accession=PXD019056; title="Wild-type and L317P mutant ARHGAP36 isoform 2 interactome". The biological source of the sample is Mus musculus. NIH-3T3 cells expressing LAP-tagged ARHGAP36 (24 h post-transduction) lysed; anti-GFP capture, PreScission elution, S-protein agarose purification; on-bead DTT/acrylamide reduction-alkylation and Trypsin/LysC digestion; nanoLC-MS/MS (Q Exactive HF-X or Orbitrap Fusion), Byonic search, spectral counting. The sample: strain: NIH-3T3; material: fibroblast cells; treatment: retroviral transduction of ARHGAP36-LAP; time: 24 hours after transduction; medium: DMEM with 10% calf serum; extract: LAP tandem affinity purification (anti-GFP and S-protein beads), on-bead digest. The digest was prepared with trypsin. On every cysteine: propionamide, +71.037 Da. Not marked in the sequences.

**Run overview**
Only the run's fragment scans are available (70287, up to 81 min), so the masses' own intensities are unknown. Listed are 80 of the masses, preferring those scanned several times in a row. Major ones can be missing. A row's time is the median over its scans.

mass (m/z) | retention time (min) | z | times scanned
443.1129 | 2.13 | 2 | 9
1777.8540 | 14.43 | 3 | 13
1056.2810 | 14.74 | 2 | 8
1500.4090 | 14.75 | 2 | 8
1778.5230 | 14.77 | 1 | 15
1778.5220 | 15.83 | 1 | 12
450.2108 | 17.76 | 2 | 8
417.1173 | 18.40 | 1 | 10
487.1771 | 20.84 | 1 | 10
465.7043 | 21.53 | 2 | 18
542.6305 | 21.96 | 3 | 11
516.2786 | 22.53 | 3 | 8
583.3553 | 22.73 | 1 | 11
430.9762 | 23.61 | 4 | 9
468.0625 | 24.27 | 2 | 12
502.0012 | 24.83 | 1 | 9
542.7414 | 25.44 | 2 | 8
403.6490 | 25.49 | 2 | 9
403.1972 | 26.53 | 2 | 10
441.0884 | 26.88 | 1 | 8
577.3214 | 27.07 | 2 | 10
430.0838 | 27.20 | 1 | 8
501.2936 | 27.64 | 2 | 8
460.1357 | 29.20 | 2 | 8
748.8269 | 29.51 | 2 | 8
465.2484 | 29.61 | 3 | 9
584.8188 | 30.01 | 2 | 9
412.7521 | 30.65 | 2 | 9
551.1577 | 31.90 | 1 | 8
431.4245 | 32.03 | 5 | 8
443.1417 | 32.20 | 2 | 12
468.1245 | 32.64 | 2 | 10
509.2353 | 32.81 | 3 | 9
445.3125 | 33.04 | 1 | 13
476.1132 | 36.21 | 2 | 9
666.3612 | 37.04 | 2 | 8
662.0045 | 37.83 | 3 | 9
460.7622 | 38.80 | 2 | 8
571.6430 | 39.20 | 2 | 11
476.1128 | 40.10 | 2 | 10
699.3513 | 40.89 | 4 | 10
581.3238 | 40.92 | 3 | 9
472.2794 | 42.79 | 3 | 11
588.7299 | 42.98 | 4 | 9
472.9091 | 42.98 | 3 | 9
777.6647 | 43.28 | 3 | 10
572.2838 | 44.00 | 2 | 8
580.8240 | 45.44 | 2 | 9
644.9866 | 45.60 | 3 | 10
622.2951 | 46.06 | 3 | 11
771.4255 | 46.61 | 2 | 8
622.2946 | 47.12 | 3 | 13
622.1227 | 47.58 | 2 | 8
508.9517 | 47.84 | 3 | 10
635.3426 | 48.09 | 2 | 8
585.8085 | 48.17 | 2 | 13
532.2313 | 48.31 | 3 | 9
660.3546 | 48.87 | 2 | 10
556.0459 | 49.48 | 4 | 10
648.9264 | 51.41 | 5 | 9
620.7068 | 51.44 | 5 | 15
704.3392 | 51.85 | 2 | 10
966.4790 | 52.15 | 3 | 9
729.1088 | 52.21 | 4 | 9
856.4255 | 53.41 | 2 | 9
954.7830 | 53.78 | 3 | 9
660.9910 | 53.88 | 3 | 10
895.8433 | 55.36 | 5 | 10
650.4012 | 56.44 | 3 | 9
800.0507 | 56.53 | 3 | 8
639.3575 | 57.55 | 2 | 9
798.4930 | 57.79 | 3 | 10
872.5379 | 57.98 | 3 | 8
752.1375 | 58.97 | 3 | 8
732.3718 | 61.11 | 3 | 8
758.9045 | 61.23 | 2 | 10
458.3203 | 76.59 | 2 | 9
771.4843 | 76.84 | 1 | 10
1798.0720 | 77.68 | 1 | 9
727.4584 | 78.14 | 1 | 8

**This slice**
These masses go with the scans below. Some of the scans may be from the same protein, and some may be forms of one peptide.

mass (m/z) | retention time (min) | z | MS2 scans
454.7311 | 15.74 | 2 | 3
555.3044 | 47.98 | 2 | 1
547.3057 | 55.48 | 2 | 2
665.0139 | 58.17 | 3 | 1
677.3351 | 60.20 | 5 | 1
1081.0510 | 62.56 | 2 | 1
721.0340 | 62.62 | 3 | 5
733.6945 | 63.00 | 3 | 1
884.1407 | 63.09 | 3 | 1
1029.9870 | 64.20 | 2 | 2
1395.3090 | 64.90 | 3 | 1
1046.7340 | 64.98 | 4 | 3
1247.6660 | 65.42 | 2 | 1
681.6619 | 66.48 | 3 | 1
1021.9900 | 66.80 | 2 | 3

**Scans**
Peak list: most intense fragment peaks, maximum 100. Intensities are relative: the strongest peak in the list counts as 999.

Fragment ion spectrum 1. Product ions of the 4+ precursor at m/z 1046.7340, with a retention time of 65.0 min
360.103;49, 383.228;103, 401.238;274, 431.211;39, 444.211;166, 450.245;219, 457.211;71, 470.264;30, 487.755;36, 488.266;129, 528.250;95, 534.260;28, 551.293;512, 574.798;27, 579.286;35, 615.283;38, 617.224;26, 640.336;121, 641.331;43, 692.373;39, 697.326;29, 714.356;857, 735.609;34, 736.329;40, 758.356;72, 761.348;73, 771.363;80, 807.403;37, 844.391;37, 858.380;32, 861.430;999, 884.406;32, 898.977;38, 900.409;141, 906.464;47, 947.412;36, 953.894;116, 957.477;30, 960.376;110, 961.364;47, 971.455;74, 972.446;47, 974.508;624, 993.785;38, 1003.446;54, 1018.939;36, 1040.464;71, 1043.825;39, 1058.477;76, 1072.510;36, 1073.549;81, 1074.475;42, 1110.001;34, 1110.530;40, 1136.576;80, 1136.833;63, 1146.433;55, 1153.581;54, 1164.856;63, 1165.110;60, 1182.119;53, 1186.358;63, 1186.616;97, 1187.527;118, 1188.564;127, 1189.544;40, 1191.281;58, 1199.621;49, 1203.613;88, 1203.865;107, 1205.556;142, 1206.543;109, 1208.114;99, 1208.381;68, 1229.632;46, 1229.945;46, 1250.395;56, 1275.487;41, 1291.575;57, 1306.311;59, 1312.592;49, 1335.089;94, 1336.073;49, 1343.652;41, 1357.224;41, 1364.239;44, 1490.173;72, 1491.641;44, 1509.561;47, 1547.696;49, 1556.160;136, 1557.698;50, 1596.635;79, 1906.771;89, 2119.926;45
Annotated peaks:
360.103 int DED
431.211 y6²⁺
444.211 b4
450.245 y3
457.211 int PVME
487.755 y7²⁺
528.250 int PVMEA
534.260 y4-NH3
551.293 y4
640.336 b6
697.326 y5-NH3
714.356 y5
771.363 b7
844.391 y6-NH3
861.430 y6
900.409 b8
957.477 y7-NH3
971.455 b9
974.508 y7
993.785 y24³⁺
1040.464 b10-H2O
1058.477 b10
1110.001 y17²⁺
1187.527 b11-H2O
1205.556 b11
1291.575 y20²⁺
1335.089 y21²⁺
1490.173 y24²⁺
1556.160 b27²⁺
Sequences that fit: {"LSDQPVMEASFPNVSSFEWVKDEEDEDVLFYTFQR": "90%"}
Protein: Prolyl endopeptidase-like (Prepl, Q8C167)

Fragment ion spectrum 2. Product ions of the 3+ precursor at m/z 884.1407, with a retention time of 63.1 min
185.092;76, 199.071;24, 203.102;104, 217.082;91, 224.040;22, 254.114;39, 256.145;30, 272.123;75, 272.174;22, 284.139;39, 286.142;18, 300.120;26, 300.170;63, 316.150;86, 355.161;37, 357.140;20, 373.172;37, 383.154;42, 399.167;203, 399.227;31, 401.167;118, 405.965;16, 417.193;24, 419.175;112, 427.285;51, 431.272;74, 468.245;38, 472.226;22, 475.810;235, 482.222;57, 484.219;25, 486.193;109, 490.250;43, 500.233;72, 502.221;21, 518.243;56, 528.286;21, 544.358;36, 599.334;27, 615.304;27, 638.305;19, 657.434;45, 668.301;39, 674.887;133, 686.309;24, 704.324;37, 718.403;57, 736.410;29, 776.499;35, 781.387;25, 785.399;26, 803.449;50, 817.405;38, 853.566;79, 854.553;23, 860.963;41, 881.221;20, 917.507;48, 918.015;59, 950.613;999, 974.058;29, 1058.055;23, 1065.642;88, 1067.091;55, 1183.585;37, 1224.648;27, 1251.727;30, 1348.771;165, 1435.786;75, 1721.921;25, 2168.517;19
Annotated peaks:
185.092 b2-H2O
199.071 int SE-H2O
203.102 b2
217.082 int SE
256.145 int PW-CO
272.123 b3-H2O
272.174 int WL-CO
284.139 int PW
300.170 int WL
316.150 int SEV
373.172 int DGLS
399.167 int PWD
401.167 b4-H2O
419.175 b4
427.285 y7²⁺
431.272 y3
475.810 y8²⁺
490.250 a5
500.233 b5-H2O
518.243 b5
544.358 y4
657.434 y5
674.887 y11²⁺
686.309 b6-H2O
704.324 b6
718.403 y12²⁺
803.449 y14²⁺
817.405 b7
853.566 y7
860.963 y15²⁺
917.507 y16²⁺
918.015 y16²⁺ 13C
950.613 y8
974.058 y17²⁺
1065.642 y9
1067.091 y18²⁺
1224.648 y21²⁺
1251.727 y10
1348.771 y11
1435.786 y12
Sequences that fit: {"TTSEVWLIDGLSPWDPPVLIQKR": "99%"}
Protein: Prolyl endopeptidase-like (Prepl, Q8C167)

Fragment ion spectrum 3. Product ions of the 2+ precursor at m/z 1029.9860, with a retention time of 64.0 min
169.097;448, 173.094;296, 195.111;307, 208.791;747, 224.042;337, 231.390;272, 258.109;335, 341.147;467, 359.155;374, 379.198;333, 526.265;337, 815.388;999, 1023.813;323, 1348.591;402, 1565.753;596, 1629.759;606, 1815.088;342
Annotated peaks:
169.097 int AP
173.094 b2
341.147 b4-H2O
359.155 b4
379.198 y3
526.265 y4
815.388 y13²⁺
1348.591 y10
1629.759 y13
Sequences that fit: {"TAADAPAIM[+15.9949]NWDLFFTMK": "90%"}
Protein: Prolyl endopeptidase-like (Prepl, Q8C167)

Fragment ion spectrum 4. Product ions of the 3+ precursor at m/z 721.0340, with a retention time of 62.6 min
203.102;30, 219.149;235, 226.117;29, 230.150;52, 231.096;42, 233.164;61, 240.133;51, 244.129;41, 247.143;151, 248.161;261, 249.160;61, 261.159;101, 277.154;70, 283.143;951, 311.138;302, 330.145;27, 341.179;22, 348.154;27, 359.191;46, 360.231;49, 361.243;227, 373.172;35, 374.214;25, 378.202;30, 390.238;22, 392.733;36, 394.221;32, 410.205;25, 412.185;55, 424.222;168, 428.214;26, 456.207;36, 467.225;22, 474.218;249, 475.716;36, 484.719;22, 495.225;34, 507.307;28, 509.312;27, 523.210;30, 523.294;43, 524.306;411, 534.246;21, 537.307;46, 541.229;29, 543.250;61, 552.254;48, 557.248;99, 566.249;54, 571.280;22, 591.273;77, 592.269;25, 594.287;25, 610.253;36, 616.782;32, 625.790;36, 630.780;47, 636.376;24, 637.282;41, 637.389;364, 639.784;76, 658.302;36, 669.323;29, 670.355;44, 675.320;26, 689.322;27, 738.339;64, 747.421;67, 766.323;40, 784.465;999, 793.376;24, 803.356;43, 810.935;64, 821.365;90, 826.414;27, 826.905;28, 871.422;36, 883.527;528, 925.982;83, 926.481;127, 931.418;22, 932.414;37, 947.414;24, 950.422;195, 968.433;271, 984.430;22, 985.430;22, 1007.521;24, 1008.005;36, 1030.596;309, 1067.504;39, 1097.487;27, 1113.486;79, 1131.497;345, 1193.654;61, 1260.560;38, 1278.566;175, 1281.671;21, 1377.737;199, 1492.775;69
Annotated peaks:
203.102 int TE-CO
219.149 int FV-CO
230.150 y2-H2O
231.096 int TE
233.164 int FL-CO
244.129 int KD
247.143 int FV
248.161 y2
249.160 int LY-CO
261.159 int FL
277.154 int LY
283.143 a2
311.138 b2
330.145 int PSY-H2O
341.179 int KDP
348.154 int PSY
359.191 int TEK
361.243 y3
373.172 int EKD
378.202 int YLT
390.238 int LYL
392.733 y6²⁺
410.205 int YFV
412.185 b3
424.222 int FLY
428.214 int KDPS
474.218 int TEKD
475.716 b8-H2O²⁺
484.719 b8²⁺
495.225 int PSYF
523.294 int VFLY
524.306 y4
537.307 int FLYL
541.229 b4
557.248 b9-H2O²⁺
566.249 b9²⁺
594.287 int PSYFV
630.780 b10-H2O²⁺
637.389 y5
639.784 b10²⁺
669.323 b5
689.322 b11²⁺
784.465 y6
810.935 y13²⁺
883.527 y7
925.982 y15²⁺
926.481 y15²⁺ 13C
950.422 b8-H2O
968.433 b8
1007.521 y16²⁺
1008.005 b16²⁺
1030.596 y8
1113.486 b9-H2O
1131.497 b9
1193.654 y9
1260.560 b10-H2O
1278.566 b10
1377.737 y11
1492.775 y12
Sequences that fit: {"FYTEKDPSYFVFLYLTK": "99%"}
Protein: Prolyl endopeptidase-like (Prepl, Q8C167)

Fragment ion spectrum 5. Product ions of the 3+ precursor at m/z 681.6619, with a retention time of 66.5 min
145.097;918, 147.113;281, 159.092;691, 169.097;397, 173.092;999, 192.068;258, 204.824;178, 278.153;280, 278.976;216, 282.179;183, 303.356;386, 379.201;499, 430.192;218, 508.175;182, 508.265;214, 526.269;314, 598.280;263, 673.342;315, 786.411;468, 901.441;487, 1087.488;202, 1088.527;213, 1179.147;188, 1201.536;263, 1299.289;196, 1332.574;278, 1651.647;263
Relative to scan 3, this peptide measures about 15.99 Da lighter. Recurring here: scan 3's b2, y3 and y4.
Annotated peaks:
145.097 a2
147.113 y1
159.092 imm W
169.097 int AP
173.092 b2
278.153 y2
282.179 int PAI
379.201 y3
430.192 b5
526.269 y4
598.280 b7
673.342 y5
901.441 y7
Sequences that fit: {"TAADAPAIMNWDLFFTMK": "99%"}
Protein: Prolyl endopeptidase-like (Prepl, Q8C167)

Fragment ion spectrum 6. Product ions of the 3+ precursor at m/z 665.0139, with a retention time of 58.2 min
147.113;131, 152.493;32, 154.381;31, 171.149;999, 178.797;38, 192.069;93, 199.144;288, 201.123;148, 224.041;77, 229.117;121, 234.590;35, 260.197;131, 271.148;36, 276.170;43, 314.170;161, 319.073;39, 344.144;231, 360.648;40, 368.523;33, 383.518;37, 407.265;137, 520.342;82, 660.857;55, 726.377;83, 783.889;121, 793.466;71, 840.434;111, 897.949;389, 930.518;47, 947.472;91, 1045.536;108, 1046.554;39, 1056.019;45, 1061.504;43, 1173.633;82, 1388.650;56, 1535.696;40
Annotated peaks:
147.113 y1
171.149 a2
199.144 b2
201.123 int DL-CO
229.117 int DL
260.197 y2
276.170 int FK
314.170 b3
344.144 int DLD
407.265 y3
520.342 y4
660.857 y10²⁺
726.377 y11²⁺
783.889 y12²⁺
793.466 y6
840.434 y13²⁺
897.949 y14²⁺
930.518 y7
947.472 y15²⁺
1045.536 y8
1173.633 y9
Sequences that fit: {"VVDLDMFKDHCVLFLK": "99%"}
Protein: Prolyl endopeptidase-like (Prepl, Q8C167)

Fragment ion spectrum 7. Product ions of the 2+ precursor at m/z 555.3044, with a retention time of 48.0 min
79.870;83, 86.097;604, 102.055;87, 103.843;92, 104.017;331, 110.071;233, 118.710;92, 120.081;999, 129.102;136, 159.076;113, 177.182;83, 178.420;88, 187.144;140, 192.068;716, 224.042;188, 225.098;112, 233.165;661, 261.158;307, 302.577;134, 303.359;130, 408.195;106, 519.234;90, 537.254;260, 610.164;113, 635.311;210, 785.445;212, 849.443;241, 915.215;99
Annotated peaks:
86.097 imm L/I
120.081 imm F
129.102 y1-H2O
233.165 a2
261.158 b2
408.195 y3
635.311 y5
849.443 b7
Sequences that fit: {"FLTLNIM[+15.9949]NK": "99%"}
Protein: Prolyl endopeptidase-like (Prepl, Q8C167)

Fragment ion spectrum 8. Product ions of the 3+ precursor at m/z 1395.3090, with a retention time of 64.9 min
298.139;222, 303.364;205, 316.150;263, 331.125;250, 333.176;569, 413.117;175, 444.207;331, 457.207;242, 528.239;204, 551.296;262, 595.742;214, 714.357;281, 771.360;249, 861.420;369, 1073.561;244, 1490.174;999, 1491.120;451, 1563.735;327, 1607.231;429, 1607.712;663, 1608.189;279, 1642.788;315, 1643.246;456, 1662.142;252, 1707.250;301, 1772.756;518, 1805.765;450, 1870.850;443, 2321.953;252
The same neutral mass as scan 1, at another charge and at about the same time. The peaks in common include that scan's b4, b7, y4, y5, y6 and y24²⁺.
Annotated peaks:
298.139 b3-H2O
316.150 b3
331.125 int SDQ
444.207 b4
457.207 int PVME
551.296 y4
714.357 y5
771.360 b7
861.420 y6
1073.561 y8
1490.174 y24²⁺
1563.735 y25²⁺
1607.231 y26²⁺
1642.788 y27²⁺
1707.250 y28²⁺
1805.765 y14
1870.850 y31²⁺
Sequences that fit: {"LSDQPVMEASFPNVSSFEWVKDEEDEDVLFYTFQR": "90%"}
Protein: Prolyl endopeptidase-like (Prepl, Q8C167)

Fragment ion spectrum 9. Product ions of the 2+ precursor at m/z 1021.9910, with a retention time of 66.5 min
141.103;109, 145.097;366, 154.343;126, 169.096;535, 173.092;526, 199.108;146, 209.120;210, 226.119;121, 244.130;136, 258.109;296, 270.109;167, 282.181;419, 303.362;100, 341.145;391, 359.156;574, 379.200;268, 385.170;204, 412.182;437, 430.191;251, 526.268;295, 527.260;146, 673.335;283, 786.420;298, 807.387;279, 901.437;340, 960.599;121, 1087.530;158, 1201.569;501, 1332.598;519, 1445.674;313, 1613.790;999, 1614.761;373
The same neutral mass as scan 5, in a different charge state and at about the same time. The peaks in common include that scan's b2, b5, y3, y4, y5 and y7.
Annotated peaks:
141.103 int AP-CO
145.097 a2
169.096 int AP
173.092 b2
226.119 b3-H2O
244.130 b3
258.109 int AAD
282.181 int PAI
341.145 b4-H2O
359.156 b4
379.200 y3
412.182 b5-H2O
430.191 b5
526.268 y4
527.260 int PAIMN
673.335 y5
786.420 y6
807.387 y13²⁺
901.437 y7
1087.530 y8
1201.569 y9
1332.598 y10
1445.674 y11
1613.790 y13
Sequences that fit: {"TAADAPAIMNWDLFFTMK": "99%"}
Protein: Prolyl endopeptidase-like (Prepl, Q8C167)

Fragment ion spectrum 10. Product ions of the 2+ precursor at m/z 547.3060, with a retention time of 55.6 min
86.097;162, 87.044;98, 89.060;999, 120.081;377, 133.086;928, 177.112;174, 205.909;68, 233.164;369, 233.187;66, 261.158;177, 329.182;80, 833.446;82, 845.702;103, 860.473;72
Annotated peaks:
86.097 imm L/I
120.081 imm F
233.164 a2
261.158 b2
329.182 int TLN
833.446 b7
Sequences that fit: {"FLTLNIMNK": "90%"}
Protein: Prolyl endopeptidase-like (Prepl, Q8C167)

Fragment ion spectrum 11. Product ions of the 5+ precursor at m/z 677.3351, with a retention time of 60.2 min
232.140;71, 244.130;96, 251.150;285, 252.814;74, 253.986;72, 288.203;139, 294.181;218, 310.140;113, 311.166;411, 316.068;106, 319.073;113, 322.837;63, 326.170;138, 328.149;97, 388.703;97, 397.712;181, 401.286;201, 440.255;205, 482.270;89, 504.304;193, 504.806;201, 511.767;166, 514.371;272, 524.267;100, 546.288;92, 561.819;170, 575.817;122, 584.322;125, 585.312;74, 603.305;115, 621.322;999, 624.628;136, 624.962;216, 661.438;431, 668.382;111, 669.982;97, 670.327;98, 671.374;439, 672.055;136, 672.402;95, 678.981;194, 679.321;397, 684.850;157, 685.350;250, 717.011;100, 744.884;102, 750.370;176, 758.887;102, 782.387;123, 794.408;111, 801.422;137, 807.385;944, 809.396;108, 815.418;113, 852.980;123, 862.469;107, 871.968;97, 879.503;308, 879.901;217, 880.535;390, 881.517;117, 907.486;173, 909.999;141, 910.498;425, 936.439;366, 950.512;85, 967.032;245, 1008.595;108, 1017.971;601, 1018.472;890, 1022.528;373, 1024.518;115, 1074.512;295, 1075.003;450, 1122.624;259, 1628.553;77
Annotated peaks:
251.150 b2
294.181 y2
310.140 int EPT-H2O
311.166 y5²⁺
328.149 int EPT
524.267 y4
603.305 y5-H2O
621.322 y5
624.628 b15³⁺
624.962 b15³⁺ 13C
678.981 b16³⁺
679.321 b16³⁺ 13C
750.370 y6
807.385 y7
879.901 b14²⁺
936.439 b15²⁺
1017.971 b16²⁺
1018.472 b16²⁺ 13C
1074.512 b17²⁺
Sequences that fit: {"IHGMLYYVEHRDDELYILTNVGEPTEFK with an M+1 precursor": "90%"}
Protein: Prolyl endopeptidase-like (Prepl, Q8C167)

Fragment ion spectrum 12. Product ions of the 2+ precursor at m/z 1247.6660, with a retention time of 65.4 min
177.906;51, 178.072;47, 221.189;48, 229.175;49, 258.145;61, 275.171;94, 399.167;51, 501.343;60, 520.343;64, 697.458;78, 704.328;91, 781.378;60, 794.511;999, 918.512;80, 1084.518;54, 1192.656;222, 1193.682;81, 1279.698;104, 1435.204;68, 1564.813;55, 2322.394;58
Relative to scan 2, the neutral mass is about 156.08 Da lighter. The peaks in common include scan 2's b6. Moved by the same mass: that scan's y5 to 501.343 (y4 here), y12 to 1279.698 (y11 here).
Annotated peaks:
258.145 y2-NH3
275.171 y2
399.167 int PWD
501.343 y4
697.458 y6
704.328 b6
794.511 y7
1084.518 b10-H2O
1192.656 y10
1279.698 y11
1564.813 y14
Sequences that fit: {"TTSEVWLIDGLSPWDPPVLIQK": "90%"}
Protein: Prolyl endopeptidase-like (Prepl, Q8C167)

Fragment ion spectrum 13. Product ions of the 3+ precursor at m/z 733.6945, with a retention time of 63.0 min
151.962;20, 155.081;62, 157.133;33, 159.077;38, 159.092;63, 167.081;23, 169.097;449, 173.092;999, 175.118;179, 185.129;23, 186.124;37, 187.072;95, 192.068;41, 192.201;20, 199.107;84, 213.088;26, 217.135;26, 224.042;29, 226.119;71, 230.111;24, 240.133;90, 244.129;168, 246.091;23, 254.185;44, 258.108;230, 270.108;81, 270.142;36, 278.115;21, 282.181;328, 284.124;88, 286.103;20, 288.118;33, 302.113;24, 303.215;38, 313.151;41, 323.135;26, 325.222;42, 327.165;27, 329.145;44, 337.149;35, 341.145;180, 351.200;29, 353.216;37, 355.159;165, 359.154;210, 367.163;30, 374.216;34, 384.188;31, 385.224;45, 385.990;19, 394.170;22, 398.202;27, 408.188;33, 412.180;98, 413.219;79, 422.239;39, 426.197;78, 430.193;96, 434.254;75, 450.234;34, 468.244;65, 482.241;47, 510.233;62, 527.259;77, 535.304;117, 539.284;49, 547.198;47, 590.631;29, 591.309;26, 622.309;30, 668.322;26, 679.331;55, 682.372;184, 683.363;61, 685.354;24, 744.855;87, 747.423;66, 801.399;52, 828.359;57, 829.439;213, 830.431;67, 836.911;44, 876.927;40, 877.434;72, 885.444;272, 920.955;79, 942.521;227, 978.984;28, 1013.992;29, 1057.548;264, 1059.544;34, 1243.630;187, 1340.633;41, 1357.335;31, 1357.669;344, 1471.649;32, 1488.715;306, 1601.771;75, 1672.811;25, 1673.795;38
Against scan 9, the neutral mass is about 156.09 Da heavier. Recurring here: scan 9's b2, b3, b4 and b5. Moved by the same mass: that scan's y3 to 535.304 (y4 here), y4 to 682.372 (y5 here), y5 to 829.439 (y6 here), y6 to 942.521 (y7 here), y7 to 1057.548 (y8 here).
Annotated peaks:
155.081 b2-H2O
157.133 int AI-CO
159.077 int AD-CO
159.092 imm W
169.097 int AP
173.092 b2
175.118 y1
185.129 int AI
187.072 int AD
226.119 b3-H2O
240.133 int APA
244.129 b3
246.091 int MN
258.108 int AAD
282.181 int PAI
284.124 int DAP
302.113 int WD
303.215 y2
329.145 int AADA
341.145 b4-H2O
353.216 int APAI
355.159 int ADAP
359.154 b4
412.180 b5-H2O
413.219 int PAIM
430.193 b5
434.254 y3
535.304 y4
547.198 int MNWD
622.309 y9²⁺
679.331 y10²⁺
682.372 y5
744.855 y11²⁺
801.399 y12²⁺
829.439 y6
836.911 y13²⁺
876.927 y14-NH3²⁺
877.434 y14-NH3²⁺ 13C
885.444 y14²⁺
920.955 y15²⁺
942.521 y7
1013.992 y17²⁺
1057.548 y8
1243.630 y9
1340.633 y10-NH3
1357.669 y10
1488.715 y11
1601.771 y12
1672.811 y13
Sequences that fit: {"TAADAPAIMNWDLFFTMKR": "99%"}
Protein: Prolyl endopeptidase-like (Prepl, Q8C167)

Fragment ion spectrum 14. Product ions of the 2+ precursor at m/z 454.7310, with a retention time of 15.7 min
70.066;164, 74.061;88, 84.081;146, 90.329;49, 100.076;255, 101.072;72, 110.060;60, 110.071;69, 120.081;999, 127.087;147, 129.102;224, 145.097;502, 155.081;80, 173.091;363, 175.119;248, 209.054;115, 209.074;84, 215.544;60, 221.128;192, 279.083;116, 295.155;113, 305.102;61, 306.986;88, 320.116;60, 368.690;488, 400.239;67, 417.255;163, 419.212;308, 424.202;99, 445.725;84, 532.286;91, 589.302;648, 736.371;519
Annotated peaks:
74.061 imm T
84.081 imm K-NH3
120.081 imm F
145.097 a2
155.081 b2-H2O
173.091 b2
175.119 y1
295.155 y5²⁺
368.690 y6²⁺
417.255 y3
419.212 y7²⁺
445.725 parent-H2O²⁺
532.286 y4
589.302 y5
736.371 y6
Sequences that fit: {"ATFGDNKR": "99%"}
Protein: Prolyl endopeptidase-like (Prepl, Q8C167)

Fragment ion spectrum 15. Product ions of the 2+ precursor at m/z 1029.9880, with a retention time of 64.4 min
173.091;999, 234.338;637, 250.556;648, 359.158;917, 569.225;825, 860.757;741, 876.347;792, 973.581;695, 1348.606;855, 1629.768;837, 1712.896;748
Annotated peaks:
173.091 b2
359.158 b4
1348.606 y10
1629.768 y13
Sequences that fit: {"TAADAPAIMNWDLFFTM[+15.9949]K": "30%", "TAADAPAIM[+15.9949]NWDLFFTMK": "30%"}
Protein: Prolyl endopeptidase-like (Prepl, Q8C167), if the peptide is right

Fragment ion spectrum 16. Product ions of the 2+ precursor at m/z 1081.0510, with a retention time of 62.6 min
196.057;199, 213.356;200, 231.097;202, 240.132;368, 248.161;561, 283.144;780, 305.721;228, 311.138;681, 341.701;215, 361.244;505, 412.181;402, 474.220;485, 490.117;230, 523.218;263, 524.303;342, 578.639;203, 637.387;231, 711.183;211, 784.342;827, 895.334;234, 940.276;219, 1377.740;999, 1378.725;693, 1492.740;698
The same neutral mass as scan 4, at another charge and at about the same time. The peaks in common include that scan's b2, b3, y2, y3, y4, y5 and y11.
Annotated peaks:
231.097 int TE
248.161 y2
283.144 a2
311.138 b2
361.244 y3
412.181 b3
474.220 int TEKD
523.218 b4-H2O
524.303 y4
637.387 y5
784.342 b6
1377.740 y11
1492.740 y12
Sequences that fit: {"FYTEKDPSYFVFLYLTK": "90%"}
Protein: Prolyl endopeptidase-like (Prepl, Q8C167)

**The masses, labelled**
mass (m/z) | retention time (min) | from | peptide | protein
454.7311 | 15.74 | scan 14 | ATFGDNKR | Prepl
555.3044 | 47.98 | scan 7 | FLTLNIM[+15.9949]NK | Prepl
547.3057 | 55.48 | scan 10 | FLTLNIMNK | Prepl
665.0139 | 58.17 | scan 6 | VVDLDMFKDHCVLFLK | Prepl
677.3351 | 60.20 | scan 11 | IHGMLYYVEHRDDELYILTNVGEPTEFK with an M+1 precursor | Prepl
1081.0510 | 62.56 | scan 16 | FYTEKDPSYFVFLYLTK | Prepl
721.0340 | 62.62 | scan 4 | FYTEKDPSYFVFLYLTK | Prepl
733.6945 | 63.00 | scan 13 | TAADAPAIMNWDLFFTMKR | Prepl
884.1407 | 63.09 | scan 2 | TTSEVWLIDGLSPWDPPVLIQKR | Prepl
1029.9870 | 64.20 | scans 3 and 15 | TAADAPAIM[+15.9949]NWDLFFTMK | Prepl
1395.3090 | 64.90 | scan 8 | LSDQPVMEASFPNVSSFEWVKDEEDEDVLFYTFQR | Prepl
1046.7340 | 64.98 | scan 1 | LSDQPVMEASFPNVSSFEWVKDEEDEDVLFYTFQR | Prepl
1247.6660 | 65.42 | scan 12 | TTSEVWLIDGLSPWDPPVLIQK | Prepl
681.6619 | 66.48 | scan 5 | TAADAPAIMNWDLFFTMK | Prepl
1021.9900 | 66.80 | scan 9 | TAADAPAIMNWDLFFTMK | Prepl

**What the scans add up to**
- Scans 1, 2, 3, 4, 5, 6, 7, 8, 9, 10, 11, 12, 13, 14 and 16: 10 peptides of Prolyl endopeptidase-like (Prepl, Q8C167). These scans cover residues 187-221, 231-238, 242-258, 262-321, 325-343 and 347-362 of its 725 residues. Scan 15 may belong here too.